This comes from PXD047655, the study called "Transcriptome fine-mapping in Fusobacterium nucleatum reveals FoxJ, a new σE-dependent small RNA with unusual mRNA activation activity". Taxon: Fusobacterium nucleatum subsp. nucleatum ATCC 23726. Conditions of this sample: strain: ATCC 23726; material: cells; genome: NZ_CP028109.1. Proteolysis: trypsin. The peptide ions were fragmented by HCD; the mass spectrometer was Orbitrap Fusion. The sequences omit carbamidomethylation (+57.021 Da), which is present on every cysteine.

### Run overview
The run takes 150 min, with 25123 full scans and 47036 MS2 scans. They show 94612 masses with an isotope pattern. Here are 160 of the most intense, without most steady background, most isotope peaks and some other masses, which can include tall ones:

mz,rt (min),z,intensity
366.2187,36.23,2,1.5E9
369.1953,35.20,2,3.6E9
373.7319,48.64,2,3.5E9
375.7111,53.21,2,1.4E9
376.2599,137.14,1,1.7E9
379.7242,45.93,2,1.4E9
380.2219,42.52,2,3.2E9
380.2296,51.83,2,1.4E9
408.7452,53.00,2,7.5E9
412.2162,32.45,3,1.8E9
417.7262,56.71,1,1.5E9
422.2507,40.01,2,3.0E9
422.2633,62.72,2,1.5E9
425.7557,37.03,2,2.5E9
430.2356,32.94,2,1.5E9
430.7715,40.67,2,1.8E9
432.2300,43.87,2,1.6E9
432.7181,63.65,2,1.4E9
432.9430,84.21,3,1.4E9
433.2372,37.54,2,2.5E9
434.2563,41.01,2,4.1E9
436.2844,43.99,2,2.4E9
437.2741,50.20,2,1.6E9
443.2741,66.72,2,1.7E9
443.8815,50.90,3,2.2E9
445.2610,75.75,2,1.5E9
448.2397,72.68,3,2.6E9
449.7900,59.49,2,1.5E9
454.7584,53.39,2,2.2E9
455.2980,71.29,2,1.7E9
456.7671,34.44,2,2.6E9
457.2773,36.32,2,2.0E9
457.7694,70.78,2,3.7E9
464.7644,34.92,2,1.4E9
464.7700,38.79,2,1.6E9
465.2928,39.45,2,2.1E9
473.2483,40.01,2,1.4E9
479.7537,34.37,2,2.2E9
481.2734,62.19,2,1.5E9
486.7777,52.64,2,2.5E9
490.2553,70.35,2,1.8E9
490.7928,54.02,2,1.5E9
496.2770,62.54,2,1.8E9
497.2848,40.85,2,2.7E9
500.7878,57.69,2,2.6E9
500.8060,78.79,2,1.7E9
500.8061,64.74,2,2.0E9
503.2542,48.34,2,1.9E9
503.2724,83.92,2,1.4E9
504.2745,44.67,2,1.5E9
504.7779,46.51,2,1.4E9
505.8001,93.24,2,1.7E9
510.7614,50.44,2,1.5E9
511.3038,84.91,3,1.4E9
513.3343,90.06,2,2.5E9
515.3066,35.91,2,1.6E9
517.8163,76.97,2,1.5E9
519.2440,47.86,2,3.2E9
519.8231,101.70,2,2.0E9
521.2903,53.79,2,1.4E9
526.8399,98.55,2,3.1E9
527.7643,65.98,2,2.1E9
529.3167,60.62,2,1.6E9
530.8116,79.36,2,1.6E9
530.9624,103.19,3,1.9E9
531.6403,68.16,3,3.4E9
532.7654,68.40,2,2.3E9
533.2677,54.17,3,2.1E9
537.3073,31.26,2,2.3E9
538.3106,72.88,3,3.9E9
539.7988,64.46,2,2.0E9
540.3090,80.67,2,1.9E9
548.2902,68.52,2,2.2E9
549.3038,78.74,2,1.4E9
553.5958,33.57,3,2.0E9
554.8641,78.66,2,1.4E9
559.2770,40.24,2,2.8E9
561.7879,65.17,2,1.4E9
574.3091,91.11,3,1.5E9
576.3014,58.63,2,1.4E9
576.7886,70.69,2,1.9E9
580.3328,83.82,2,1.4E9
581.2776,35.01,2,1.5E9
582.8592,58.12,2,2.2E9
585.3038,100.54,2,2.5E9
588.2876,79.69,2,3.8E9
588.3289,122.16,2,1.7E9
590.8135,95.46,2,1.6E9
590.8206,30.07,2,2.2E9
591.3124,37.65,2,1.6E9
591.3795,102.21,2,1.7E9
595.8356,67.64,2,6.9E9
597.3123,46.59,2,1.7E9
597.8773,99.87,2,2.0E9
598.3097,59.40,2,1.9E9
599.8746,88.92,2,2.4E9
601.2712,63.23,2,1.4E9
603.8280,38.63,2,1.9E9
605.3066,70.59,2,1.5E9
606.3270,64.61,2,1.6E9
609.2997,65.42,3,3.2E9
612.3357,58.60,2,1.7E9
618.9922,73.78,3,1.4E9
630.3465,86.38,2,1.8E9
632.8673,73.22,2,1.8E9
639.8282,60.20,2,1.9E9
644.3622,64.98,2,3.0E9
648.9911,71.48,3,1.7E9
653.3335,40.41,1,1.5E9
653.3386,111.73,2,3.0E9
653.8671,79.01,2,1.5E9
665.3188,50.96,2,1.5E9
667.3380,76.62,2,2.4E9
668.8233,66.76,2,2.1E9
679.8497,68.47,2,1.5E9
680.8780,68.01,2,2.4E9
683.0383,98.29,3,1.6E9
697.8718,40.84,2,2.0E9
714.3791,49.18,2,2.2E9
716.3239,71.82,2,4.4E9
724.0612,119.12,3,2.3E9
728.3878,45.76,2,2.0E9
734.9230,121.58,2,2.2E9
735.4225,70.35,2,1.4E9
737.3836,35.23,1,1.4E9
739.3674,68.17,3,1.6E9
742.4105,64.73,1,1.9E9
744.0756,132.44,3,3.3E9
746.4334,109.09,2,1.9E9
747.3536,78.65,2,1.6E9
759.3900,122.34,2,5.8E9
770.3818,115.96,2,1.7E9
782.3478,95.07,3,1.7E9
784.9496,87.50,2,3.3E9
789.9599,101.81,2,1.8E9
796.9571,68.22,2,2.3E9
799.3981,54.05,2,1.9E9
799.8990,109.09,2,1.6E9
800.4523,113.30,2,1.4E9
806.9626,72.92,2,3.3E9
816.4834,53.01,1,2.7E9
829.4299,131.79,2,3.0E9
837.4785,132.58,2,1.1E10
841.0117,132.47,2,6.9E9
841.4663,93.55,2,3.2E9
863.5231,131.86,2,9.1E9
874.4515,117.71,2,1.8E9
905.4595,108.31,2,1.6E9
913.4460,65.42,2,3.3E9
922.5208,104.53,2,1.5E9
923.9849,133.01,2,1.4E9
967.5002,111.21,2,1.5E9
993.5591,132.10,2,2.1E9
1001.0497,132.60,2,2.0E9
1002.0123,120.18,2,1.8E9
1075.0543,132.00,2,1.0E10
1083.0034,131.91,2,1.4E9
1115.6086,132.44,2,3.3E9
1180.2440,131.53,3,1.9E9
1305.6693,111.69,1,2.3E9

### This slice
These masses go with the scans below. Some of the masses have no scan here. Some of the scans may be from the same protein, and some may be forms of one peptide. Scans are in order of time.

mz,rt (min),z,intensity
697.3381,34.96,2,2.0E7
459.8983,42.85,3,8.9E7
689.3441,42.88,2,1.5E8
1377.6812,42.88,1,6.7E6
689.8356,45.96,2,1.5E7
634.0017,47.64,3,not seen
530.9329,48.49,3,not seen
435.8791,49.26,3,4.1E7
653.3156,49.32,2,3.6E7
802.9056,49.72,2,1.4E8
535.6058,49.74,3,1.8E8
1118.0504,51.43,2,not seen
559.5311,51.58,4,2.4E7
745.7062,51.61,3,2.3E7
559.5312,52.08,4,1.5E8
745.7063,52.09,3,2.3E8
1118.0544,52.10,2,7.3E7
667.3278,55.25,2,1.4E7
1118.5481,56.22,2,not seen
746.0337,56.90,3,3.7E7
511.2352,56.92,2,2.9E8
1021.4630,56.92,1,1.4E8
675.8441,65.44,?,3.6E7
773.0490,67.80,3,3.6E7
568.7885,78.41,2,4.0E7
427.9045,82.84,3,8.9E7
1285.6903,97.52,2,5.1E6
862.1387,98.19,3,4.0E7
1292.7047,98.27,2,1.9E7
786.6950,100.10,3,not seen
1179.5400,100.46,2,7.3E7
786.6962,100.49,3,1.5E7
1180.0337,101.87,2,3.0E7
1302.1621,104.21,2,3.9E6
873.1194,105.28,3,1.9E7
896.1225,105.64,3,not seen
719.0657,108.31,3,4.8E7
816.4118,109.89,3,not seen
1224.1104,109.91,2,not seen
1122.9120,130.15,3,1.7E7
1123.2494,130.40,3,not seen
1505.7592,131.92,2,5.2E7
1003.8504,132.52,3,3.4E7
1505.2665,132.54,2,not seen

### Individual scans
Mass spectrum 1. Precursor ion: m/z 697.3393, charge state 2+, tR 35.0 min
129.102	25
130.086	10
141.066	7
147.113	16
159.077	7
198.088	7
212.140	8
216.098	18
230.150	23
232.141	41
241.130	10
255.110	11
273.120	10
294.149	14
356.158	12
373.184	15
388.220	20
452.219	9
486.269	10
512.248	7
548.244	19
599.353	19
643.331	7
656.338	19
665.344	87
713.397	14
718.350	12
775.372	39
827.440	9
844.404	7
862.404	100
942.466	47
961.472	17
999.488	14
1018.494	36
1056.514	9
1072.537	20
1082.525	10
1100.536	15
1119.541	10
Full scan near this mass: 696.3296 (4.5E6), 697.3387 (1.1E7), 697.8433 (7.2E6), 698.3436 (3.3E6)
Ranked matches:
  TRDILNNDGTM[+15.9949]K - 0.99
Marked peaks: 129.102 = y1-H2O | 130.086 = y1-NH3 | 147.113 = y1 | 230.150 = y2-CH4SO | 241.130 = b2-NH3 | 294.149 = y2 | 356.158 = b3-NH3 | 373.184 = b3 | 388.220 = y4-CH4SO | 452.219 = y4 | 486.269 = b4 | 599.353 = b5 | 665.344 = p-CH4SO²⁺ | 713.397 = b6 | 827.440 = b7 | 942.466 = b8 | 999.488 = b9 | 1072.537 = a10 | 1082.525 = b10-H2O | 1100.536 = b10
Probably mixed in: GTNTGVSGGISNDGR [z=2] - 159.077 = b2 | 232.141 = y2 | 273.120 = b3 | 548.244 = y5 | 718.350 = y7 | 775.372 = y8 | 862.404 = y9 | 961.472 = y10 | 1018.494 = y11 | 1119.541 = y12

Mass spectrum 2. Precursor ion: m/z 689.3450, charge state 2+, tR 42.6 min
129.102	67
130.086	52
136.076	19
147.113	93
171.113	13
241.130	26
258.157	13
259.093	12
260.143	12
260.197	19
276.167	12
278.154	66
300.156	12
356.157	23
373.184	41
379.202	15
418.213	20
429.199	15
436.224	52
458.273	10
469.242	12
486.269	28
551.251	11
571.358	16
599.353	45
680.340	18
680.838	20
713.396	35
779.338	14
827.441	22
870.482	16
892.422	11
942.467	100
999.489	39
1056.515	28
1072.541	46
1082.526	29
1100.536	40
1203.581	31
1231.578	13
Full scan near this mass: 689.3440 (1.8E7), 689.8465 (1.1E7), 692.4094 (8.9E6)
Against scan 1, this peptide measures about 15.99 Da lighter. Recurring here: that scan's b4, b5, b6, b7, b8, b9, b10 and y1. Shifted by that mass: scan 1's y2 to 278.154, y4 to 436.224.
Ranked matches:
  TRDILNNDGTMK - 0.99
Marked peaks: 129.102 = y1-H2O | 130.086 = y1-NH3 | 147.113 = y1 | 241.130 = b2-NH3 | 258.157 = b2 | 260.143 = y2-H2O | 278.154 = y2 | 356.157 = b3-NH3 | 373.184 = b3 | 379.202 = y3 | 418.213 = y4-H2O | 436.224 = y4 | 458.273 = a4 | 469.242 = b4-NH3 | 486.269 = b4 | 551.251 = y5 | 571.358 = a5 | 599.353 = b5 | 680.340 = p-H2O²⁺ | 680.838 = p-NH3²⁺ | 713.396 = b6 | 779.338 = y7 | 827.441 = b7 | 892.422 = y8 | 942.467 = b8 | 999.489 = b9 | 1072.541 = a10 | 1082.526 = b10-H2O | 1100.536 = b10 | 1203.581 = a11 | 1231.578 = b11

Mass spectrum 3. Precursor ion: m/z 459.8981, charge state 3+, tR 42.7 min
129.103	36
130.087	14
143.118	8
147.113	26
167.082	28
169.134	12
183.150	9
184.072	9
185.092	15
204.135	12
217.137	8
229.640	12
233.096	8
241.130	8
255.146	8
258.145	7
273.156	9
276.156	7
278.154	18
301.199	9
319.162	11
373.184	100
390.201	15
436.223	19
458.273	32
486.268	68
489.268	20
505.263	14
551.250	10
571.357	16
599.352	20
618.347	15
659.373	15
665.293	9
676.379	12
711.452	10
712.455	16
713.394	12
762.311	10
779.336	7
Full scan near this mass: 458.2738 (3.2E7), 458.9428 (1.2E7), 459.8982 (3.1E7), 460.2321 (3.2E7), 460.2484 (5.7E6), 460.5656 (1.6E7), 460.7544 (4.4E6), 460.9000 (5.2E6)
Same neutral mass as scan 2, in a different charge state and at about the same time. Recurring here: scan 2's b4, b5, b6, y1, y2, y4, y5 and y7.
Ranked matches:
  TRDILNNDGTMK - 0.99
Marked peaks: 129.103 = y1-H2O | 130.087 = y1-NH3 | 147.113 = y1 | 233.096 = internal TM | 241.130 = b2-NH3 | 278.154 = y2 | 373.184 = b3 | 436.223 = y4 | 458.273 = a4 | 486.268 = b4 | 551.250 = y5 | 571.357 = a5 | 599.352 = b5 | 665.293 = y6 | 713.394 = b6 | 762.311 = y7-NH3 | 779.336 = y7

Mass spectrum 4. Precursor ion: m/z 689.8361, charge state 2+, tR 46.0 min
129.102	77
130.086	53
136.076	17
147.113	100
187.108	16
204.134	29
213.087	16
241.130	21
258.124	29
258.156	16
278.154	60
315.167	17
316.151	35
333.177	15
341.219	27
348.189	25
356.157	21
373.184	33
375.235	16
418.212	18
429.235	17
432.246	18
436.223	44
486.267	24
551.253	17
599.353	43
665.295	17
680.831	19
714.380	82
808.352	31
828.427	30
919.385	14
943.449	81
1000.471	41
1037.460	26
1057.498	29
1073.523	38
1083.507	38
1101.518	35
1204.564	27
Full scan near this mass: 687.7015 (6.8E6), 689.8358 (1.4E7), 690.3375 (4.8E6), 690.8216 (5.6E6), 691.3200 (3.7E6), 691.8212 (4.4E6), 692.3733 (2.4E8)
Relative to scan 2, the neutral mass is about 0.98 Da heavier. Recurring here: that scan's b2, b3, b4, b5, y1, y2, y4 and y5. Moved by the same mass: scan 2's b6 to 714.380, b7 to 828.427, b8 to 943.449, b9 to 1000.471, b10 to 1101.518.
Ranked matches:
  TRDILN[+0.9840]NDGTMK - 0.98
Marked peaks: 129.102 = y1-H2O | 130.086 = y1-NH3 | 147.113 = y1 | 241.130 = b2-NH3 | 258.156 = b2 | 278.154 = y2 | 356.157 = b3-NH3 | 373.184 = b3 | 418.212 = y4-H2O | 436.223 = y4 | 486.267 = b4 | 551.253 = y5 | 599.353 = b5 | 665.295 = y6 | 680.831 = p-H2O²⁺ | 714.380 = b6 | 828.427 = b7 | 943.449 = b8 | 1000.471 = b9 | 1073.523 = a10 | 1083.507 = b10-H2O | 1101.518 = b10

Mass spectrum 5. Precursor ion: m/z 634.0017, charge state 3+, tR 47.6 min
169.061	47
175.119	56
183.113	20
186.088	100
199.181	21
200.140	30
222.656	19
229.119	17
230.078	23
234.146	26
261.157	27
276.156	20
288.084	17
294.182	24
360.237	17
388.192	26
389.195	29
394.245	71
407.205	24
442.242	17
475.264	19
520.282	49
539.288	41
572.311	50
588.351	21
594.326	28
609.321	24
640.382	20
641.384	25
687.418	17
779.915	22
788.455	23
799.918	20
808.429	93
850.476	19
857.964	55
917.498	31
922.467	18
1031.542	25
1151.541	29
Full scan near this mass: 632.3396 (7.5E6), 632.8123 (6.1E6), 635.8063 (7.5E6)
Ranked matches:
  GQVGGGK[+14.0157]DTPSDTLELRR - 0.30
  GQVGGGKD[+14.0157]TPSDTLELRR - 0.05
Marked peaks for the first candidate: 169.061 = b2-NH3 | 175.119 = y1 | 186.088 = b2 | 200.140 = internal GK[+14.0157] | 222.656 = y3²⁺ | 394.245 = y6²⁺ | 539.288 = y15³⁺ | 572.311 = y16³⁺ | 594.326 = y10²⁺ | 779.915 = y14²⁺ | 799.918 = y15-NH3²⁺ | 808.429 = y15²⁺ | 857.964 = y16²⁺

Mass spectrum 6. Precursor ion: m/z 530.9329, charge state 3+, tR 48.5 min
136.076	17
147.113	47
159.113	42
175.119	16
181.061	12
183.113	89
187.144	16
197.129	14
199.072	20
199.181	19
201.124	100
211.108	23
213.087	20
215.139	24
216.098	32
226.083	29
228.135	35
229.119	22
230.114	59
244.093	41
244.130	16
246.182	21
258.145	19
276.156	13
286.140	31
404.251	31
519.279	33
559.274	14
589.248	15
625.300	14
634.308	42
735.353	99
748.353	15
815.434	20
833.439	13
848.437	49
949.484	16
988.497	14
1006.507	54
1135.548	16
Ranked matches:
  EVINEGTLTDDKEK - 0.99
Marked peaks: 147.113 = y1 | 187.144 = internal TL-CO | 197.129 = internal TL-H2O | 201.124 = a2 | 211.108 = b2-H2O | 215.139 = internal TL | 216.098 = internal NE-CO | 226.083 = internal NE-H2O | 228.135 = internal IN | 229.119 = b2 | 244.093 = internal NE | 244.130 = internal DK | 258.145 = y2-H2O | 276.156 = y2 | 404.251 = y3 | 519.279 = y4 | 559.274 = y10-H2O²⁺ | 625.300 = y11²⁺ | 634.308 = y5 | 735.353 = y6 | 848.437 = y7 | 949.484 = y8 | 988.497 = y9-H2O | 1006.507 = y9 | 1135.548 = y10

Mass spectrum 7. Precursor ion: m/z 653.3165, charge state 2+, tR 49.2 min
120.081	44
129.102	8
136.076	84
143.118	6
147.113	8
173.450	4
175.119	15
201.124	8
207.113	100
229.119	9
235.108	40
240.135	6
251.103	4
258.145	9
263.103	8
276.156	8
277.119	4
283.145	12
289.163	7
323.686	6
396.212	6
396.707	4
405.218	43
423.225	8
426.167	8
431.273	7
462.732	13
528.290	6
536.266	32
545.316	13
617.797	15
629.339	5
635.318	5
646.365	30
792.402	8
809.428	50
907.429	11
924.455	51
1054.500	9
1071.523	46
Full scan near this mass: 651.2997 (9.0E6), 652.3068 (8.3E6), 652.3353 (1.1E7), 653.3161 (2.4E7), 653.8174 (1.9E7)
Ranked matches:
  AYFDYTNK[+14.0157]NR - 0.90
Marked peaks: 120.081 = immonium F | 136.076 = immonium Y | 175.119 = y1 | 207.113 = a2 | 235.108 = b2 | 263.103 = internal FD | 289.163 = y2 | 323.686 = y5²⁺ | 396.212 = y6-H2O²⁺ | 396.707 = y6-NH3²⁺ | 405.218 = y6²⁺ | 426.167 = internal YFD | 431.273 = y3 | 462.732 = y7²⁺ | 528.290 = y4-NH3 | 536.266 = y8²⁺ | 545.316 = y4 | 617.797 = y9²⁺ | 629.339 = y5-NH3 | 646.365 = y5 | 792.402 = y6-NH3 | 809.428 = y6 | 907.429 = y7-NH3 | 924.455 = y7 | 1054.500 = y8-NH3 | 1071.523 = y8

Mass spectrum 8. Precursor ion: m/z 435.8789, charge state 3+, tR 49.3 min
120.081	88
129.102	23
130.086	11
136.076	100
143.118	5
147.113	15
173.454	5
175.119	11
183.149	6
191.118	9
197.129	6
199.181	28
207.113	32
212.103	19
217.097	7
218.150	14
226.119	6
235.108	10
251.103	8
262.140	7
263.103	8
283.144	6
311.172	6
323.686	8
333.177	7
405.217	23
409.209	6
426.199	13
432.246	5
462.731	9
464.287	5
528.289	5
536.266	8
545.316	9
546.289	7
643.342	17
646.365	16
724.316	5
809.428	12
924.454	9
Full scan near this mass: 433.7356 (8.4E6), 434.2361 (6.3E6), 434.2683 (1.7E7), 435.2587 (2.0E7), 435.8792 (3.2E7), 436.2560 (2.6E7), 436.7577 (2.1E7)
Same neutral mass as scan 7, in a different charge state and at about the same time. Recurring here: that scan's y4, y5, y5²⁺, y6, y6²⁺, y7, y7²⁺ and y8²⁺.
Ranked matches:
  AYFDYTNK[+14.0157]NR - 0.85
Marked peaks: 120.081 = immonium F | 136.076 = immonium Y | 175.119 = y1 | 207.113 = a2 | 217.097 = b2-H2O | 235.108 = b2 | 263.103 = internal FD | 323.686 = y5²⁺ | 405.217 = y6²⁺ | 462.731 = y7²⁺ | 528.289 = y4-NH3 | 536.266 = y8²⁺ | 545.316 = y4 | 646.365 = y5 | 809.428 = y6 | 924.454 = y7

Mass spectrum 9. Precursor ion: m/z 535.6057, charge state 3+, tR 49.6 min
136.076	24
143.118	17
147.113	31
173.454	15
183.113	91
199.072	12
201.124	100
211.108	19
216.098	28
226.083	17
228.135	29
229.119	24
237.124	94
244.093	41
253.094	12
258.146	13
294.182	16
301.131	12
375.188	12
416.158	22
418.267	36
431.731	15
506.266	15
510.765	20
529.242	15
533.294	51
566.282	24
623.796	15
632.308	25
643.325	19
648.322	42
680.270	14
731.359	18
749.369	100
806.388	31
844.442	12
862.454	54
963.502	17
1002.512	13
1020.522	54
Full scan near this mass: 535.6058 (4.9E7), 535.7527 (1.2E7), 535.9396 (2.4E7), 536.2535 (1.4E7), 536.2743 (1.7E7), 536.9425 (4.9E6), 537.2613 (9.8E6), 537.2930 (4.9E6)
Against scan 6, the neutral mass is about 14.02 Da heavier. Shared peaks include scan 6's b2 and y1. Shifted by that mass: that scan's y3 to 418.267, y4 to 533.294, y5 to 648.322, y6 to 749.369, y7 to 862.454.
Ranked matches:
  EVINEGTLTDDK[+14.0157]EK - 0.85
Marked peaks: 147.113 = y1 | 201.124 = a2 | 211.108 = b2-H2O | 216.098 = internal NE-CO | 226.083 = internal NE-H2O | 228.135 = internal IN | 229.119 = b2 | 244.093 = internal NE | 258.146 = y2-H2O | 375.188 = y6²⁺ | 418.267 = y3 | 431.731 = y7²⁺ | 510.765 = y9²⁺ | 533.294 = y4 | 566.282 = y10-H2O²⁺ | 623.796 = y11-NH3²⁺ | 632.308 = y11²⁺ | 648.322 = y5 | 731.359 = y6-H2O | 749.369 = y6 | 844.442 = y7-H2O | 862.454 = y7 | 963.502 = y8 | 1002.512 = y9-H2O | 1020.522 = y9

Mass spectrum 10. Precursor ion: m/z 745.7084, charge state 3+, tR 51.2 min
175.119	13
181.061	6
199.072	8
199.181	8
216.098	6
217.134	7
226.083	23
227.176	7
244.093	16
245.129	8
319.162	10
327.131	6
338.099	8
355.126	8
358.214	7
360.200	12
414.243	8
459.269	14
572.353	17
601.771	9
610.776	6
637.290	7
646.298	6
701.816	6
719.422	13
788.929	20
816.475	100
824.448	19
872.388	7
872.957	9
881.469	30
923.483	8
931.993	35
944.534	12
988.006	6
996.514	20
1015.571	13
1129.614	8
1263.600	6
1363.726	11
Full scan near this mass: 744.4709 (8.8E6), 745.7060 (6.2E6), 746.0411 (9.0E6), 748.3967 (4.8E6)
Ranked matches:
  ENETNAGRPHNAQPFLVGGAR - 0.99
Marked peaks: 175.119 = y1 | 216.098 = a2 | 217.134 = internal PF-CO | 226.083 = b2-H2O | 244.093 = b2 | 245.129 = internal PF | 355.126 = b3-H2O | 358.214 = internal PFL | 360.200 = y4 | 459.269 = y5 | 572.353 = y6 | 601.771 = b11-H2O²⁺ | 610.776 = b11²⁺ | 637.290 = b12-H2O²⁺ | 646.298 = b12²⁺ | 701.816 = b13-NH3²⁺ | 719.422 = y7 | 788.929 = y15²⁺ | 816.475 = y8 | 824.448 = y16²⁺ | 872.388 = b8 | 872.957 = y17-NH3²⁺ | 881.469 = y17²⁺ | 923.483 = y18-NH3²⁺ | 931.993 = y18²⁺ | 944.534 = y9 | 988.006 = y19-NH3²⁺ | 996.514 = y19²⁺ | 1015.571 = y10 | 1129.614 = y11 | 1363.726 = y13

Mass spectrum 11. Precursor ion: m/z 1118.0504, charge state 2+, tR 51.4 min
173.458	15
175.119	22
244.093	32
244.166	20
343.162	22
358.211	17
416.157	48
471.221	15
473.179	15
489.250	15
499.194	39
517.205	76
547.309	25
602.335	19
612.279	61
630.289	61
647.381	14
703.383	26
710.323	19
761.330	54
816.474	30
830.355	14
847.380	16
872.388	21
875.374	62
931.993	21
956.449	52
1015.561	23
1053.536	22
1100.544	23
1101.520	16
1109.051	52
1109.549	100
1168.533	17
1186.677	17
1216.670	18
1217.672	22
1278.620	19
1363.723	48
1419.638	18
Same neutral mass as scan 10, at another charge and at about the same time. Shared peaks include that scan's b2, b8, y1, y8, y10, y13 and y18²⁺.
Ranked matches:
  ENETNAGRPHNAQPFLVGGAR - 0.90
Marked peaks: 175.119 = y1 | 244.093 = b2 | 358.211 = internal PFL | 710.323 = b13²⁺ | 816.474 = y8 | 872.388 = b8 | 931.993 = y18²⁺ | 1015.561 = y10 | 1053.536 = y20²⁺ | 1109.051 = p-H2O²⁺ | 1109.549 = p-NH3²⁺ | 1363.723 = y13 | 1419.638 = b13

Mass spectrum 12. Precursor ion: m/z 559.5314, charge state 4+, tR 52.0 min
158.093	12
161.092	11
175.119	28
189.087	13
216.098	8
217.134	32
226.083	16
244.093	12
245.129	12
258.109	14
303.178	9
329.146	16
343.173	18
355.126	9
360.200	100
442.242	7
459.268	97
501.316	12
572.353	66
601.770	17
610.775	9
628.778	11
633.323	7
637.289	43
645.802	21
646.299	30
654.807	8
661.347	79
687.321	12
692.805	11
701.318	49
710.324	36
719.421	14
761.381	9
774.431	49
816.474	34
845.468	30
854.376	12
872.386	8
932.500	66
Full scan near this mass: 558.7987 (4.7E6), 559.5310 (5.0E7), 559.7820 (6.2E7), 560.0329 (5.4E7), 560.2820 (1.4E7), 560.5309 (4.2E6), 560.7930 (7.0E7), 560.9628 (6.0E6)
The same neutral mass as scan 10, in a different charge state. The peaks in common include that scan's b11²⁺, b12²⁺, y1, y4, y5, y6, y7 and y8.
Ranked matches:
  ENETNAGRPHNAQPFLVGGAR - 0.99
Marked peaks: 158.093 = y1-NH3 | 175.119 = y1 | 216.098 = a2 | 217.134 = internal PF-CO | 226.083 = b2-H2O | 244.093 = b2 | 245.129 = internal PF | 303.178 = y3 | 343.173 = y4-NH3 | 355.126 = b3-H2O | 360.200 = y4 | 442.242 = y5-NH3 | 459.268 = y5 | 572.353 = y6 | 601.770 = b11-H2O²⁺ | 610.775 = b11²⁺ | 637.289 = b12-H2O²⁺ | 646.299 = b12²⁺ | 701.318 = b13-H2O²⁺ | 710.324 = b13²⁺ | 719.421 = y7 | 816.474 = y8 | 854.376 = b8-H2O | 872.386 = b8

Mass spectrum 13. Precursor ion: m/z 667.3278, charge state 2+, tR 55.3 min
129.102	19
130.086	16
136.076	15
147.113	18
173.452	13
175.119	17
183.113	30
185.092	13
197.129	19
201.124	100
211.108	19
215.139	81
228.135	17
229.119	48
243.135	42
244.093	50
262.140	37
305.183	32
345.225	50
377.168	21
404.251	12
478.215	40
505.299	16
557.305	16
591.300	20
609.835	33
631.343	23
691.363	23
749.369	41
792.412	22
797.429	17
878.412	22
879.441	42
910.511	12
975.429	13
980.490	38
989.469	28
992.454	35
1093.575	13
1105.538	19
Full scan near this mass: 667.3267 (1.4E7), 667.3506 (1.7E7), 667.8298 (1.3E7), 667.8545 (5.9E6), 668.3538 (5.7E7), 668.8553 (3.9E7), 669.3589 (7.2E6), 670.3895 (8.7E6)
Against scan 6, the neutral mass is about 257.14 Da lighter. The peaks in common include scan 6's b2 and y1. Moved by the same mass: that scan's y4 to 262.140 (y2 here), y5 to 377.168 (y3 here), y6 to 478.215 (y4 here), y7 to 591.300 (y5 here), y9 to 749.369 (y7 here).
Ranked matches:
  EVINEGTLTDDK - 0.99
Marked peaks: 129.102 = y1-H2O | 130.086 = y1-NH3 | 147.113 = y1 | 201.124 = a2 | 211.108 = b2-H2O | 229.119 = b2 | 262.140 = y2 | 377.168 = y3 | 478.215 = y4 | 591.300 = y5 | 749.369 = y7 | 878.412 = y8 | 975.429 = y9-NH3 | 992.454 = y9 | 1105.538 = y10

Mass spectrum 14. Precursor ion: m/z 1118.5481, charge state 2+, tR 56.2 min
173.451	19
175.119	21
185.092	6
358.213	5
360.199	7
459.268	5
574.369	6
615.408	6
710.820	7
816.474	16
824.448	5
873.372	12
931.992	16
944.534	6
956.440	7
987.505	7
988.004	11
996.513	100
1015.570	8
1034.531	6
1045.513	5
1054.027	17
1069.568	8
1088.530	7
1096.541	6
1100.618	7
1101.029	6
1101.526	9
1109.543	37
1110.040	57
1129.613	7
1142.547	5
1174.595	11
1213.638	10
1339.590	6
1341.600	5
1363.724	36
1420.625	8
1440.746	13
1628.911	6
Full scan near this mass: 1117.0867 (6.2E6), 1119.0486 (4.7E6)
Against scan 10, this peptide measures about 0.98 Da heavier. Shared peaks include that scan's y8, y9, y10, y11, y13, y16²⁺, y18²⁺ and y19²⁺. Shifted by that mass: that scan's b8 to 873.372.
Ranked matches:
  EN[+0.9840]ETNAGRPHNAQPFLVGGAR - 0.99
Marked peaks: 175.119 = y1 | 358.213 = internal PFL | 360.199 = y4 | 459.268 = y5 | 710.820 = b13²⁺ | 816.474 = y8 | 824.448 = y16²⁺ | 873.372 = b8 | 931.992 = y18²⁺ | 944.534 = y9 | 987.505 = y19-H2O²⁺ | 988.004 = y19-NH3²⁺ | 996.513 = y19²⁺ | 1015.570 = y10 | 1045.513 = y20-NH3²⁺ | 1054.027 = y20²⁺ | 1109.543 = p-H2O²⁺ | 1110.040 = p-NH3²⁺ | 1129.613 = y11 | 1363.724 = y13 | 1420.625 = b13

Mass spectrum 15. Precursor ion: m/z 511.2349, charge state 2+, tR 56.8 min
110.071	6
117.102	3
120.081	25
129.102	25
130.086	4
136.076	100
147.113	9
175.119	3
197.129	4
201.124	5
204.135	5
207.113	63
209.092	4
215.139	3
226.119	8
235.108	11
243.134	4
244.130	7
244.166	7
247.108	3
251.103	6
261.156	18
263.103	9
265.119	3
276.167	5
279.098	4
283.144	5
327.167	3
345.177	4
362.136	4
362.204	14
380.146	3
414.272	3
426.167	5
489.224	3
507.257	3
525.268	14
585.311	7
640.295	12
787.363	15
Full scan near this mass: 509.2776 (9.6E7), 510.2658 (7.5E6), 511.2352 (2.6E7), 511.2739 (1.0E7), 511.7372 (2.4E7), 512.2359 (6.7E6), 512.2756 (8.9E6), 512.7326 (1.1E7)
Compared with scan 8, the neutral mass is about 284.16 Da lighter. Recurring here: scan 8's b2. Shifted by that mass: that scan's y4 to 261.156 (y2 here), y5 to 362.204 (y3 here), y6 to 525.268 (y4 here), y7 to 640.295 (y5 here).
Ranked matches:
  AYFDYTNK - 0.99
Marked peaks: 120.081 = immonium F | 129.102 = y1-H2O | 130.086 = y1-NH3 | 136.076 = immonium Y | 147.113 = y1 | 207.113 = a2 | 235.108 = b2 | 244.130 = y2-NH3 | 247.108 = internal YT-H2O | 251.103 = internal DY-CO | 261.156 = y2 | 263.103 = internal FD | 265.119 = internal YT | 279.098 = internal DY | 345.177 = y3-NH3 | 362.136 = internal DYT-H2O | 362.204 = y3 | 380.146 = internal DYT | 426.167 = internal YFD | 507.257 = y4-H2O | 525.268 = y4 | 640.295 = y5 | 787.363 = y6

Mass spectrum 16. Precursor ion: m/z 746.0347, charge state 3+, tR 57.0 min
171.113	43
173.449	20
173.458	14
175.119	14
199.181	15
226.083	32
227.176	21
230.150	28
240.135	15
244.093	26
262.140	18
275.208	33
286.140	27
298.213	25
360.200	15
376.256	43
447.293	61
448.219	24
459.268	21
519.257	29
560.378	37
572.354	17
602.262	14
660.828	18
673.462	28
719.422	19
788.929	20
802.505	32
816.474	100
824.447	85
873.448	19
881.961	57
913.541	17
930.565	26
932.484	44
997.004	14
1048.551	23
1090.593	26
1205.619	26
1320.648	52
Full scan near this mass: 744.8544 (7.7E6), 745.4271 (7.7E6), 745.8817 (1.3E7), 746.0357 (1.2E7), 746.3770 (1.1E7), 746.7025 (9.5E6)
The same neutral mass as scan 14, at another charge. A modification may sit on another residue here, which would move the fragments between the two sites. The peaks in common include scan 14's y1, y4, y5, y8 and y16²⁺.
Ranked matches:
  ENETN[+0.9840]AGRPHNAQPFLVGGAR - 0.99
Marked peaks: 175.119 = y1 | 226.083 = b2-H2O | 244.093 = b2 | 360.200 = y4 | 459.268 = y5 | 572.354 = y6 | 602.262 = b11-H2O²⁺ | 719.422 = y7 | 788.929 = y15²⁺ | 816.474 = y8 | 824.447 = y16²⁺ | 873.448 = y17-NH3²⁺ | 881.961 = y17²⁺ | 932.484 = y18²⁺ | 997.004 = y19²⁺

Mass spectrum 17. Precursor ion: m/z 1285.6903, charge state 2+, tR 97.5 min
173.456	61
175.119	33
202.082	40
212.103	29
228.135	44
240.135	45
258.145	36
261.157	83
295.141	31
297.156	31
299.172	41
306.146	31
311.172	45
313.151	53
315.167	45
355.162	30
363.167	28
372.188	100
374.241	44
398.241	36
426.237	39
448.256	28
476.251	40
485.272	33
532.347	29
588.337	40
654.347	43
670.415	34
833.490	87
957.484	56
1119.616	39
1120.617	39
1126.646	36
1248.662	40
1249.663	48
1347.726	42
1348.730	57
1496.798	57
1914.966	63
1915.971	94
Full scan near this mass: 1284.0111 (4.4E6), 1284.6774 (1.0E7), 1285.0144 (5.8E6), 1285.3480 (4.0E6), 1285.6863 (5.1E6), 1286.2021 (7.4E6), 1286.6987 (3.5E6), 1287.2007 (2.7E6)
Ranked matches:
  NSIGIQVYAKPDSAPNTIIDVINK - 0.90
Marked peaks: 202.082 = b2 | 240.135 = internal SIG-H2O | 258.145 = internal SIG | 261.157 = y2 | 295.141 = internal PNT-H2O | 297.156 = b3-H2O | 299.172 = internal GIQ | 313.151 = internal PNT | 315.167 = b3 | 355.162 = b4-NH3 | 372.188 = b4 | 374.241 = y3 | 398.241 = internal GIQV | 426.237 = internal PNTI | 485.272 = b5 | 588.337 = y5 | 654.347 = internal PNTIID | 1119.616 = y21-H2O²⁺ | 1126.646 = y10 | 1496.798 = y14

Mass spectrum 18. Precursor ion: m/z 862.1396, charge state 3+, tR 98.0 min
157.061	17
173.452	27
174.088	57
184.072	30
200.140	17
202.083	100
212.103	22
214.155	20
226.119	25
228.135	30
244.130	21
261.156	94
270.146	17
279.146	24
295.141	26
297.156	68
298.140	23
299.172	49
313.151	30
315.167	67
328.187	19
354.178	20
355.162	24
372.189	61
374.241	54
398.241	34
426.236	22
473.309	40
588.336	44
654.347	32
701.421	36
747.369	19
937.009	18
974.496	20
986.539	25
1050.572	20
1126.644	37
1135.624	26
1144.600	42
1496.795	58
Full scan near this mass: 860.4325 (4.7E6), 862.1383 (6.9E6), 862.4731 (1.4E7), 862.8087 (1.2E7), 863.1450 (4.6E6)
Compared with scan 17, the neutral mass is about 14.03 Da heavier. The peaks in common include scan 17's b2, b3, b4, y2, y3, y5, y10 and y14.
Ranked matches:
  NSIGIQVYAK[+14.0157]PDSAPNTIIDVINK - 0.85
Marked peaks: 174.088 = a2 | 184.072 = b2-H2O | 200.140 = internal QV-CO | 202.083 = b2 | 212.103 = internal PN | 214.155 = internal AK[+14.0157] | 228.135 = internal QV | 244.130 = y2-NH3 | 261.156 = y2 | 295.141 = internal PNT-H2O | 297.156 = b3-H2O | 298.140 = b3-NH3 | 299.172 = internal GIQ | 313.151 = internal PNT | 315.167 = b3 | 328.187 = internal IDV | 354.178 = b4-H2O | 355.162 = b4-NH3 | 372.189 = b4 | 374.241 = y3 | 398.241 = internal GIQV | 426.236 = internal AK[+14.0157]PD | 473.309 = y4 | 588.336 = y5 | 654.347 = internal PNTIID | 701.421 = y6 | 937.009 = y17²⁺ | 986.539 = y18²⁺ | 1050.572 = y19²⁺ | 1126.644 = y10 | 1135.624 = y21²⁺ | 1496.795 = y14

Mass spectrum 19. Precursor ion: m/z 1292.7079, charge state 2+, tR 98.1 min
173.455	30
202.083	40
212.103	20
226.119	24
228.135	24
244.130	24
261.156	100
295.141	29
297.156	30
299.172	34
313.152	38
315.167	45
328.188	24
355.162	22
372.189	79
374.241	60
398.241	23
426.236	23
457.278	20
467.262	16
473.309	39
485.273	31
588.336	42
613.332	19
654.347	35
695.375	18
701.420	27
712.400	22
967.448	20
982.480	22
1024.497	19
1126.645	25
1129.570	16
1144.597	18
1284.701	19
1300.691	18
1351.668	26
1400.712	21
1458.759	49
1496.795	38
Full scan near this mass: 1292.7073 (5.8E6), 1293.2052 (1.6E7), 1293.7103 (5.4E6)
Same neutral mass as scan 18, in a different charge state and at about the same time. The peaks in common include scan 18's b4, y2, y3, y4, y5, y6, y10 and y14.
Ranked matches:
  NSIGIQVYAK[+14.0157]PDSAPNTIIDVINK - 0.85
Marked peaks: 202.083 = b2 | 212.103 = internal PN | 228.135 = internal QV | 244.130 = y2-NH3 | 261.156 = y2 | 295.141 = internal PNT-H2O | 297.156 = b3-H2O | 299.172 = internal GIQ | 313.152 = internal PNT | 315.167 = b3 | 328.188 = internal IDV | 355.162 = b4-NH3 | 372.189 = b4 | 374.241 = y3 | 398.241 = internal GIQV | 426.236 = internal AK[+14.0157]PD | 457.278 = a5 | 467.262 = b5-H2O | 473.309 = y4 | 485.273 = b5 | 588.336 = y5 | 613.332 = b6 | 654.347 = internal PNTIID | 695.375 = b7-NH3 | 701.420 = y6 | 712.400 = b7 | 1126.645 = y10 | 1300.691 = b12 | 1458.759 = b14 | 1496.795 = y14

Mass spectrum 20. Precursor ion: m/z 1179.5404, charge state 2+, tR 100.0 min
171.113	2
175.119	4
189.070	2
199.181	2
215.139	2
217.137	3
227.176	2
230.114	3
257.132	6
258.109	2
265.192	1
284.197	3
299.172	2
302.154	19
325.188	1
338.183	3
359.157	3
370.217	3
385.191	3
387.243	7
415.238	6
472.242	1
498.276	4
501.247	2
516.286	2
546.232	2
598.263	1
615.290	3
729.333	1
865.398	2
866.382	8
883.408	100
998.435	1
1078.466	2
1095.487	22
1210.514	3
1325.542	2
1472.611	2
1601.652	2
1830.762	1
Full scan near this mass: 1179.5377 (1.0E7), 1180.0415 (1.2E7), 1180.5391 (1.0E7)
Ranked matches:
  IGMILTQEFDDPDPGNNYYR - 0.99
Marked peaks: 171.113 = b2 | 175.119 = y1 | 189.070 = internal GM | 199.181 = internal IL-CO | 215.139 = internal LT | 227.176 = internal IL | 230.114 = internal TQ | 258.109 = internal QE | 302.154 = b3 | 338.183 = y2 | 359.157 = internal TQE | 387.243 = a4 | 415.238 = b4 | 472.242 = internal LTQE | 501.247 = y3 | 546.232 = internal PGNNY | 598.263 = y4-NH3 | 615.290 = y4 | 729.333 = y5 | 866.382 = y7-NH3 | 883.408 = y7 | 998.435 = y8 | 1078.466 = y9-NH3 | 1095.487 = y9 | 1210.514 = y10 | 1325.542 = y11 | 1472.611 = y12 | 1601.652 = y13 | 1830.762 = y15

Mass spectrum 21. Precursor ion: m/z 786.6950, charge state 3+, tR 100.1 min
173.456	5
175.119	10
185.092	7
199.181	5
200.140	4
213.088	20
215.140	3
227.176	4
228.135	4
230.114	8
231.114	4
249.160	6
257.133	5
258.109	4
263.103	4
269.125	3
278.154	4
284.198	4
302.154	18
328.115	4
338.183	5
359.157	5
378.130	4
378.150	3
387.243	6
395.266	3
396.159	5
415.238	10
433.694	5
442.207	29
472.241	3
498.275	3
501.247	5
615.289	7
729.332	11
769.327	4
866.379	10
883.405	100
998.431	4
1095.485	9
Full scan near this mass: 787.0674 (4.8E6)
The same neutral mass as scan 20, in a different charge state and at about the same time. The peaks in common include that scan's y1, y2, y3, y4, y5, y7, y8 and y9.
Ranked matches:
  IGMILTQEFDDPDPGNNYYR - 0.99
Marked peaks: 175.119 = y1 | 185.092 = internal DP-CO | 199.181 = internal IL-CO | 213.088 = internal DP | 215.140 = internal LT | 227.176 = internal IL | 230.114 = internal TQ | 258.109 = internal QE | 263.103 = internal FD | 269.125 = internal PGN | 302.154 = b3 | 328.115 = internal DDP | 338.183 = y2 | 359.157 = internal TQE | 378.130 = internal FDD | 387.243 = a4 | 415.238 = b4 | 433.694 = y7-NH3²⁺ | 442.207 = y7²⁺ | 472.241 = internal LTQE | 501.247 = y3 | 615.289 = y4 | 729.332 = y5 | 769.327 = y6-NH3 | 866.379 = y7-NH3 | 883.405 = y7 | 998.431 = y8 | 1095.485 = y9

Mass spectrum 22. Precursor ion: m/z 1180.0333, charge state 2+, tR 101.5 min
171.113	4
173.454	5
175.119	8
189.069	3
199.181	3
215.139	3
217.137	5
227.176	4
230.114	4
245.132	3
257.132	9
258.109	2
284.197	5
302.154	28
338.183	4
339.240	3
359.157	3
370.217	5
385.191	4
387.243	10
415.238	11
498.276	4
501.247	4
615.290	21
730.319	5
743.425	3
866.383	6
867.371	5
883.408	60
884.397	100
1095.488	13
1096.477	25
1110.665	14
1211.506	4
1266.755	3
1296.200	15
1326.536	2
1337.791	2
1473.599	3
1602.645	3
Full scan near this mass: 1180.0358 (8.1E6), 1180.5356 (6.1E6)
Against scan 20, the neutral mass is about 0.99 Da heavier. The peaks in common include scan 20's b2, b3, b4, y1, y2, y3 and y4. Shifted by that mass: that scan's y5 to 730.319, y7 to 884.397, y9 to 1096.477, y10 to 1211.506, y11 to 1326.536.
Ranked matches:
  IGMILTQEFDDPDPGN[+0.9840]NYYR - 0.95
Marked peaks: 171.113 = b2 | 175.119 = y1 | 189.069 = internal GM | 199.181 = internal IL-CO | 215.139 = internal LT | 217.137 = internal MI-CO | 227.176 = internal IL | 230.114 = internal TQ | 245.132 = internal MI | 258.109 = internal QE | 302.154 = b3 | 338.183 = y2 | 359.157 = internal TQE | 387.243 = a4 | 415.238 = b4 | 501.247 = y3 | 615.290 = y4 | 730.319 = y5 | 867.371 = y7-NH3 | 884.397 = y7 | 1096.477 = y9 | 1211.506 = y10 | 1326.536 = y11 | 1473.599 = y12 | 1602.645 = y13

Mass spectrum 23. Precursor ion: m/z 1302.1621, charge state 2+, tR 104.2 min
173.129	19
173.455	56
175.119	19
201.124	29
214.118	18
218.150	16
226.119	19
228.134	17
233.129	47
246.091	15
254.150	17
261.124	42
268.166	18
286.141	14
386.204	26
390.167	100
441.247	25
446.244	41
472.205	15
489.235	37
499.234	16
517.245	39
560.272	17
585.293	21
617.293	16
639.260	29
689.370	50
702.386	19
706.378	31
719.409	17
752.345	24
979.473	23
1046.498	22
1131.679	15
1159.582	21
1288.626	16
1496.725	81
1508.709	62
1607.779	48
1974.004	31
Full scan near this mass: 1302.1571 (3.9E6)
Ranked matches:
  ATVNMIGPLVVGYEIQNDNAGSGKR - 0.90
Marked peaks: 175.119 = y1 | 254.150 = b3-H2O | 268.166 = internal IGP | 386.204 = b4 | 499.234 = b5-H2O | 517.245 = b5 | 689.370 = y7 | 1046.498 = y10 | 1159.582 = y11 | 1288.626 = y12 | 1508.709 = y14 | 1607.779 = y15 | 1974.004 = y19

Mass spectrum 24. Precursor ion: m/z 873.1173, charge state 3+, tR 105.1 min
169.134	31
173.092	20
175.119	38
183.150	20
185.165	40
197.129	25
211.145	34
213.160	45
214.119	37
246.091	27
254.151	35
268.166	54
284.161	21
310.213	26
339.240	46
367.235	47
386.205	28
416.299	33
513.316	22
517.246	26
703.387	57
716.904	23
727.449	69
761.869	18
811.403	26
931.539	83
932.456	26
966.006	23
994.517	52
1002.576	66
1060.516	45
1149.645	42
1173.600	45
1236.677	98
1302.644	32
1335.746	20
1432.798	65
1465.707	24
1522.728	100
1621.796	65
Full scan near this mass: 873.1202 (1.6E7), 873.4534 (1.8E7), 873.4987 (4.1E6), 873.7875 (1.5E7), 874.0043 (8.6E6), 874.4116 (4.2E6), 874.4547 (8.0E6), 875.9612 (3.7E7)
Against scan 23, this peptide measures about 14.02 Da heavier. The peaks in common include that scan's b4, b5 and y1. Moved by the same mass: scan 23's y7 to 703.387, y10 to 1060.516, y11 to 1173.600, y12 to 1302.644, y14 to 1522.728.
Ranked matches:
  ATVNMIGPLVVGYEIQNDNAGSGK[+14.0157]R - 0.80
Marked peaks: 173.092 = b2 | 175.119 = y1 | 183.150 = internal PL-CO | 185.165 = internal LV-CO | 211.145 = internal PL | 213.160 = internal LV | 214.119 = internal VN | 246.091 = internal NM | 254.151 = b3-H2O | 268.166 = internal IGP | 310.213 = internal PLV | 367.235 = internal GPLV | 386.205 = b4 | 517.246 = b5 | 703.387 = y7 | 761.869 = y14²⁺ | 811.403 = y15²⁺ | 932.456 = y9 | 966.006 = y18²⁺ | 994.517 = y19²⁺ | 1060.516 = y10 | 1173.600 = y11 | 1302.644 = y12 | 1465.707 = y13 | 1522.728 = y14 | 1621.796 = y15

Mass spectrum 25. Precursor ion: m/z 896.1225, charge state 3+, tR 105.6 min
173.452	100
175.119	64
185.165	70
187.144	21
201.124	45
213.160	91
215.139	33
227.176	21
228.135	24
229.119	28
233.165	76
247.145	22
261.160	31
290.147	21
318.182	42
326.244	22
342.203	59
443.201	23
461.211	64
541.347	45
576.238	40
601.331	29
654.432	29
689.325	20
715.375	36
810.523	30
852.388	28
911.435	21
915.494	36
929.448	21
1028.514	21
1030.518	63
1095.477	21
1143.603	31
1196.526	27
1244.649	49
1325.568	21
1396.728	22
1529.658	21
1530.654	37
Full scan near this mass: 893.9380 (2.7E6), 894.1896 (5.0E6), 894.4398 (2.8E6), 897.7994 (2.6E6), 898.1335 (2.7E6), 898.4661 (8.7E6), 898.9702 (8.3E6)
Ranked matches:
  NRGN[+0.9840]GGGTLTVEGNLTIDSINPLTDR isolated at M+1 - 0.80
  N[+0.9840]RGNGGGTLTVEGNLTIDSINPLTDR isolated at M+1 - 0.10
Marked peaks for the first candidate: 175.119 = y1 | 290.147 = y2 | 443.201 = b4 | 601.331 = y5 | 715.375 = y6 | 911.435 = b10-H2O | 915.494 = y8 | 929.448 = b10 | 1028.514 = b11 | 1030.518 = y9 | 1143.603 = y10 | 1244.649 = y11

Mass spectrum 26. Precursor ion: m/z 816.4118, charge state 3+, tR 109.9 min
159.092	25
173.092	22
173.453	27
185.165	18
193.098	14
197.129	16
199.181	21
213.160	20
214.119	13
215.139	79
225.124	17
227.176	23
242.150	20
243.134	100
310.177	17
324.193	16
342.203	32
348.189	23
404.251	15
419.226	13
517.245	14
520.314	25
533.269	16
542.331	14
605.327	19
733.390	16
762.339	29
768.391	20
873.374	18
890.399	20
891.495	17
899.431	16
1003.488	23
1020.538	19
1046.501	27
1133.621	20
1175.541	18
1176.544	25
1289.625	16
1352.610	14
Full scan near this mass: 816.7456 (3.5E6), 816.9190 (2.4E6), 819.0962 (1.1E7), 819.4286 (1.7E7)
Against scan 23, this peptide measures about 156.10 Da lighter. Recurring here: scan 23's b5. Moved by the same mass: scan 23's y7 to 533.269 (y6 here), y10 to 890.399 (y9 here), y11 to 1003.488 (y10 here), y14 to 1352.610 (y13 here).
Ranked matches:
  ATVNMIGPLVVGYEIQNDNAGSGK - 0.90
Marked peaks: 173.092 = b2 | 348.189 = y4 | 419.226 = y5 | 517.245 = b5 | 533.269 = y6 | 762.339 = y8 | 873.374 = y9-NH3 | 890.399 = y9 | 1003.488 = y10 | 1352.610 = y13

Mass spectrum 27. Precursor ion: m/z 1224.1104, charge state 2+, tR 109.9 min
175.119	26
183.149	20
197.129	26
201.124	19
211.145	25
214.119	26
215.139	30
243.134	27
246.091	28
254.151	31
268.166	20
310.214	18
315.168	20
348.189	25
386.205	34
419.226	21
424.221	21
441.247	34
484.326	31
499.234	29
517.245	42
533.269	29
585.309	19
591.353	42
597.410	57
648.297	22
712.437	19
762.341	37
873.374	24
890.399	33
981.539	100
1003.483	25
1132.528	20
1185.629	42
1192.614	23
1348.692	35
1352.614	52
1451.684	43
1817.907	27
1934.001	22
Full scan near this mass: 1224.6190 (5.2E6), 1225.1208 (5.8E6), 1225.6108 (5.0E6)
The same neutral mass as scan 26, at another charge and at about the same time. Recurring here: that scan's b5, y4, y5, y6, y8, y9, y10 and y13.
Ranked matches:
  ATVNMIGPLVVGYEIQNDNAGSGK - 0.90
Marked peaks: 183.149 = internal PL-CO | 201.124 = internal TV | 211.145 = internal PL | 214.119 = internal VN | 215.139 = internal EI-CO | 243.134 = internal EI | 246.091 = internal NM | 254.151 = b3-H2O | 268.166 = internal IGP | 310.214 = internal PLV | 315.168 = internal TVN | 348.189 = y4 | 386.205 = b4 | 419.226 = y5 | 499.234 = b5-H2O | 517.245 = b5 | 533.269 = y6 | 648.297 = y7 | 762.341 = y8 | 873.374 = y9-NH3 | 890.399 = y9 | 1003.483 = y10 | 1132.528 = y11 | 1352.614 = y13 | 1451.684 = y14 | 1817.907 = y18

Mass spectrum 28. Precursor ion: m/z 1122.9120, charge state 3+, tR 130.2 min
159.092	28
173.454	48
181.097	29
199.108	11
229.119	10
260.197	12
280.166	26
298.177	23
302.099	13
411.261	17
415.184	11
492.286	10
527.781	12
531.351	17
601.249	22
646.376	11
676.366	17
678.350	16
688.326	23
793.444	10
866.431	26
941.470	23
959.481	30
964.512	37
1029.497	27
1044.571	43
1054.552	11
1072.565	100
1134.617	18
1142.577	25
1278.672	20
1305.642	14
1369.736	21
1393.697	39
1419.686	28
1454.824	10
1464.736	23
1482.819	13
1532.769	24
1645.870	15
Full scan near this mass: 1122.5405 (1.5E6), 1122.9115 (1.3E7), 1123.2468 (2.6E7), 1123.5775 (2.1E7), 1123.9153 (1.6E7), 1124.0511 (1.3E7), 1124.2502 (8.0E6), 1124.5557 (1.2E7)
Ranked matches:
  TVRDTDLGTIPTVIYAWAN[+0.9840]GSGIGNFDSALLK - 0.90
Marked peaks: 159.092 = immonium W | 181.097 = internal PT-H2O | 199.108 = internal PT | 229.119 = internal DL | 260.197 = y2 | 280.166 = internal PTV-H2O | 298.177 = internal PTV | 411.261 = internal IPTV | 527.781 = b10-H2O²⁺ | 531.351 = y5 | 646.376 = y6 | 676.366 = b13-H2O²⁺ | 688.326 = b6 | 793.444 = y7 | 941.470 = b9-H2O | 959.481 = b9 | 964.512 = y9 | 1044.571 = a10 | 1054.552 = b10-H2O | 1072.565 = b10 | 1134.617 = y11 | 1278.672 = y13 | 1369.736 = b13 | 1393.697 = y14 | 1454.824 = a14 | 1464.736 = y15 | 1482.819 = b14 | 1645.870 = b15

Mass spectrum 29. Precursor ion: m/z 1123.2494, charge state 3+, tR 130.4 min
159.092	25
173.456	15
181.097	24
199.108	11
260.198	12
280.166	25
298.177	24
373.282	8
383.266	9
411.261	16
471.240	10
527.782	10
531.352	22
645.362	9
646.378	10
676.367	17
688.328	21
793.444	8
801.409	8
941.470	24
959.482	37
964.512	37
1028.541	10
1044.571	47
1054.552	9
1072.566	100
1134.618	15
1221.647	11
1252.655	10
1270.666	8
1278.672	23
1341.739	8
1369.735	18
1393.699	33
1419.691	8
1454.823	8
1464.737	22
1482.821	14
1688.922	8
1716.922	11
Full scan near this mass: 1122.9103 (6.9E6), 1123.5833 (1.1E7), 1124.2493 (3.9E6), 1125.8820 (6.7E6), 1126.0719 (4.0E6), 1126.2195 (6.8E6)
Ranked matches:
  TVRDTDLGTIPTVIYAWAN[+0.9840]GSGIGNFDSALLK isolated at M+1 - 0.90
Marked peaks: 159.092 = immonium W | 181.097 = internal PT-H2O | 199.108 = internal PT | 260.198 = y2 | 280.166 = internal PTV-H2O | 298.177 = internal PTV | 373.282 = y3 | 411.261 = internal IPTV | 471.240 = b9-H2O²⁺ | 527.782 = b10-H2O²⁺ | 531.352 = y5 | 645.362 = internal PTVIYA | 646.378 = y6 | 676.367 = b13-H2O²⁺ | 688.328 = b6 | 793.444 = y7 | 801.409 = b7 | 941.470 = b9-H2O | 959.482 = b9 | 964.512 = y9 | 1044.571 = a10 | 1054.552 = b10-H2O | 1072.566 = b10 | 1134.618 = y11 | 1221.647 = y12 | 1252.655 = b12-H2O | 1270.666 = b12 | 1278.672 = y13 | 1341.739 = a13 | 1369.735 = b13 | 1393.699 = y14 | 1454.823 = a14 | 1464.737 = y15 | 1482.821 = b14 | 1688.922 = a16 | 1716.922 = b16

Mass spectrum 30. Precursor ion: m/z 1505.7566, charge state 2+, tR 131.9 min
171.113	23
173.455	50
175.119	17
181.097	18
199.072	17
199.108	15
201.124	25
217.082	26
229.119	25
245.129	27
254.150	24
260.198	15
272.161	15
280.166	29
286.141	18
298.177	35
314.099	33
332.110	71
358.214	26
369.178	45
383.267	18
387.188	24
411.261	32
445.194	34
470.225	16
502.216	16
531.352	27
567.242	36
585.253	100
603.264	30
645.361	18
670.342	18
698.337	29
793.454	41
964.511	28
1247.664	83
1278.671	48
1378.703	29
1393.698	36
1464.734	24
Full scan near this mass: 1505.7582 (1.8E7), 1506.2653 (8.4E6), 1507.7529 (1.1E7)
Relative to scan 28, this peptide measures about 356.22 Da lighter. Recurring here: that scan's y2, y5, y7, y9, y13, y14 and y15. Shifted by that mass: scan 28's b6 to 332.110 (b3 here), b9 to 603.264 (b6 here).
Ranked matches:
  DTDLGTIPTVIYAWAN[+0.9840]GSGIGNFDSALLK - 0.90
Marked peaks: 171.113 = internal LG | 181.097 = internal PT-H2O | 199.072 = b2-H2O | 199.108 = internal PT | 201.124 = internal TV | 217.082 = b2 | 229.119 = internal DL | 254.150 = internal LGT-H2O | 260.198 = y2 | 272.161 = internal LGT | 280.166 = internal PTV-H2O | 286.141 = internal DLG | 298.177 = internal PTV | 314.099 = b3-H2O | 332.110 = b3 | 387.188 = internal TDLG | 411.261 = internal IPTV | 445.194 = b4 | 502.216 = b5 | 531.352 = y5 | 585.253 = b6-H2O | 603.264 = b6 | 645.361 = internal PTVIYA | 698.337 = b7-H2O | 793.454 = y7 | 964.511 = y9 | 1278.671 = y13 | 1393.698 = y14 | 1464.734 = y15

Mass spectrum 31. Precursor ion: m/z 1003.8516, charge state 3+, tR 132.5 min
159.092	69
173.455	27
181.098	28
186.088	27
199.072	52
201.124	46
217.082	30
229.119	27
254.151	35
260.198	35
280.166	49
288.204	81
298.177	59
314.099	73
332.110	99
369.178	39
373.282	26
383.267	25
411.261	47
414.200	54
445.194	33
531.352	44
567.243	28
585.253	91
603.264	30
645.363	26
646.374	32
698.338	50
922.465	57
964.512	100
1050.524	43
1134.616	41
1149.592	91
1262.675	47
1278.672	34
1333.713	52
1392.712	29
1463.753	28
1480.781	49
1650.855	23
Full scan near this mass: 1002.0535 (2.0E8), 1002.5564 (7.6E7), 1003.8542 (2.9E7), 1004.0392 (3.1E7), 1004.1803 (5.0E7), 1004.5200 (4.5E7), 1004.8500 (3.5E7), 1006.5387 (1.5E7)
Relative to scan 30, this peptide measures about 0.97 Da lighter. Recurring here: that scan's b2, b3, b4, b6, y2, y5, y9 and y13. Moved by the same mass: that scan's y14 to 1392.712, y15 to 1463.753.
Ranked matches:
  DTDLGTIPTVIYAWANGSGIGNFDSALLK - 0.90
Marked peaks: 159.092 = immonium W | 186.088 = internal AN | 199.072 = b2-H2O | 201.124 = internal TV | 217.082 = b2 | 229.119 = internal DL | 260.198 = y2 | 280.166 = internal PTV-H2O | 298.177 = internal PTV | 314.099 = b3-H2O | 332.110 = b3 | 373.282 = y3 | 411.261 = internal IPTV | 445.194 = b4 | 531.352 = y5 | 585.253 = b6-H2O | 603.264 = b6 | 645.363 = internal PTVIYA | 646.374 = y6 | 698.338 = b7-H2O | 964.512 = y9 | 1134.616 = y11 | 1278.672 = y13 | 1392.712 = y14 | 1463.753 = y15

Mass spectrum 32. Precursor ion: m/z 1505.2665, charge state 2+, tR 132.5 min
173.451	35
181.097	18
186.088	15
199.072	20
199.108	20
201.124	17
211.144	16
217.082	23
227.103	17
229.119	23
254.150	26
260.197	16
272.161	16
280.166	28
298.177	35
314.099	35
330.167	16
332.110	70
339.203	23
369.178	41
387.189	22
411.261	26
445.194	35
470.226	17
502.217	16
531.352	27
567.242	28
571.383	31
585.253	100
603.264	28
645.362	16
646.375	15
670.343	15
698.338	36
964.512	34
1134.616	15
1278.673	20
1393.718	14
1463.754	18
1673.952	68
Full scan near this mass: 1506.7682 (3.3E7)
The same neutral mass as scan 31, at another charge and at about the same time. The peaks in common include that scan's b6, y2, y5, y6, y9, y11, y13 and y15.
Ranked matches:
  DTDLGTIPTVIYAWANGSGIGNFDSALLK - 0.90
Marked peaks: 181.097 = internal PT-H2O | 186.088 = internal AN | 199.072 = b2-H2O | 199.108 = internal PT | 201.124 = internal TV | 211.144 = internal IP | 217.082 = b2 | 229.119 = internal DL | 254.150 = internal LGT-H2O | 260.197 = y2 | 272.161 = internal LGT | 280.166 = internal PTV-H2O | 298.177 = internal PTV | 314.099 = b3-H2O | 330.167 = internal TDL | 332.110 = b3 | 387.189 = internal TDLG | 411.261 = internal IPTV | 445.194 = b4 | 502.217 = b5 | 531.352 = y5 | 585.253 = b6-H2O | 603.264 = b6 | 645.362 = internal PTVIYA | 646.375 = y6 | 698.338 = b7-H2O | 964.512 = y9 | 1134.616 = y11 | 1278.673 = y13 | 1463.754 = y15

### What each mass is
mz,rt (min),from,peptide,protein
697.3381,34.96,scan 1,TRDILNNDGTM[+15.9949]K,Autotransporter beta-domain protein (D5RDJ8)
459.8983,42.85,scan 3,TRDILNNDGTMK,Autotransporter beta-domain protein (D5RDJ8)
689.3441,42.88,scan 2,TRDILNNDGTMK,Autotransporter beta-domain protein (D5RDJ8)
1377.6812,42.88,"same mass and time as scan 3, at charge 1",TRDILNNDGTMK,Autotransporter beta-domain protein (D5RDJ8)
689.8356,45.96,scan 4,TRDILN[+0.9840]NDGTMK,Autotransporter beta-domain protein (D5RDJ8)
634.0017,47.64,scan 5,GQVGGGK[+14.0157]DTPSDTLELRR (only a guess),"Autotransporter beta-domain protein (D5RDJ8), if the peptide is right"
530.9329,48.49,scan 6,EVINEGTLTDDKEK,Autotransporter beta-domain protein (D5RDJ8)
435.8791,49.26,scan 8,AYFDYTNK[+14.0157]NR,Autotransporter beta-domain protein (D5RDJ8)
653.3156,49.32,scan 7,AYFDYTNK[+14.0157]NR,Autotransporter beta-domain protein (D5RDJ8)
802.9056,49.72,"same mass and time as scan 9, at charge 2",EVINEGTLTDDK[+14.0157]EK,Autotransporter beta-domain protein (D5RDJ8)
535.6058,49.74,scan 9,EVINEGTLTDDK[+14.0157]EK,Autotransporter beta-domain protein (D5RDJ8)
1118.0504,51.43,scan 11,ENETNAGRPHNAQPFLVGGAR,Autotransporter beta-domain protein (D5RDJ8)
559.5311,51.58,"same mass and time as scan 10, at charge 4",ENETNAGRPHNAQPFLVGGAR,Autotransporter beta-domain protein (D5RDJ8)
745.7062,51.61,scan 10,ENETNAGRPHNAQPFLVGGAR,Autotransporter beta-domain protein (D5RDJ8)
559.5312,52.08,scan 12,ENETNAGRPHNAQPFLVGGAR,Autotransporter beta-domain protein (D5RDJ8)
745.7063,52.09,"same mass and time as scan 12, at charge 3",ENETNAGRPHNAQPFLVGGAR,Autotransporter beta-domain protein (D5RDJ8)
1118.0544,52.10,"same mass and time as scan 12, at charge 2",ENETNAGRPHNAQPFLVGGAR,Autotransporter beta-domain protein (D5RDJ8)
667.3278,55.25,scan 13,EVINEGTLTDDK,Autotransporter beta-domain protein (D5RDJ8)
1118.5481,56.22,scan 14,EN[+0.9840]ETNAGRPHNAQPFLVGGAR,Autotransporter beta-domain protein (D5RDJ8)
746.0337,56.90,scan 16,ENETN[+0.9840]AGRPHNAQPFLVGGAR,Autotransporter beta-domain protein (D5RDJ8)
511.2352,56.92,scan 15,AYFDYTNK,Autotransporter beta-domain protein (D5RDJ8)
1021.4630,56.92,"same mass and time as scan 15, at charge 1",AYFDYTNK,Autotransporter beta-domain protein (D5RDJ8)
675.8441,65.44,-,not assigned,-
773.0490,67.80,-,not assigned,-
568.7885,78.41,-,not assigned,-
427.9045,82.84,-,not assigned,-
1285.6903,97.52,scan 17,NSIGIQVYAKPDSAPNTIIDVINK,Autotransporter beta-domain protein (D5RDJ8)
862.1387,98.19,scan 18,NSIGIQVYAK[+14.0157]PDSAPNTIIDVINK,Autotransporter beta-domain protein (D5RDJ8)
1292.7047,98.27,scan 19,NSIGIQVYAK[+14.0157]PDSAPNTIIDVINK,Autotransporter beta-domain protein (D5RDJ8)
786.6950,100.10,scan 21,IGMILTQEFDDPDPGNNYYR,Autotransporter beta-domain protein (D5RDJ8)
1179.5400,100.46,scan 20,IGMILTQEFDDPDPGNNYYR,Autotransporter beta-domain protein (D5RDJ8)
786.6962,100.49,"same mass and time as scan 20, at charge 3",IGMILTQEFDDPDPGNNYYR,Autotransporter beta-domain protein (D5RDJ8)
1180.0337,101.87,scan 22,IGMILTQEFDDPDPGN[+0.9840]NYYR,Autotransporter beta-domain protein (D5RDJ8)
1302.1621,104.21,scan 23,ATVNMIGPLVVGYEIQNDNAGSGKR,Autotransporter beta-domain protein (D5RDJ8)
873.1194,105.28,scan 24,ATVNMIGPLVVGYEIQNDNAGSGK[+14.0157]R (uncertain),"Autotransporter beta-domain protein (D5RDJ8), if the peptide is right"
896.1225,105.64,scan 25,NRGN[+0.9840]GGGTLTVEGNLTIDSINPLTDR isolated at M+1 (uncertain),Autotransporter beta-domain protein (D5RDJ8)
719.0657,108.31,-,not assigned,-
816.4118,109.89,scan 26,ATVNMIGPLVVGYEIQNDNAGSGK,Autotransporter beta-domain protein (D5RDJ8)
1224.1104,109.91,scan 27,ATVNMIGPLVVGYEIQNDNAGSGK,Autotransporter beta-domain protein (D5RDJ8)
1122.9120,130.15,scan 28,TVRDTDLGTIPTVIYAWAN[+0.9840]GSGIGNFDSALLK,Autotransporter beta-domain protein (D5RDJ8)
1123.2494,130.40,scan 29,TVRDTDLGTIPTVIYAWAN[+0.9840]GSGIGNFDSALLK isolated at M+1,Autotransporter beta-domain protein (D5RDJ8)
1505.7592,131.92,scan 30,DTDLGTIPTVIYAWAN[+0.9840]GSGIGNFDSALLK,Autotransporter beta-domain protein (D5RDJ8)
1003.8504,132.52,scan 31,DTDLGTIPTVIYAWANGSGIGNFDSALLK,Autotransporter beta-domain protein (D5RDJ8)
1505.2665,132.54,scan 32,DTDLGTIPTVIYAWANGSGIGNFDSALLK,Autotransporter beta-domain protein (D5RDJ8)

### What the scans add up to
- Scans 1, 2, 3, 4, 6, 7, 8, 9, 10, 11, 12, 13, 14, 15, 16, 17, 18, 19, 20, 21, 22, 23, 25, 26, 27, 28, 29, 30, 31 and 32: 13 peptides of Autotransporter beta-domain protein (HMPREF0397_1283, D5RDJ8). These scans cover residues 297-362, 365-385, 402-440, 482-493, 503-522 and 535-558 of its 2368 residues. Scans 5 and 24 may belong here too.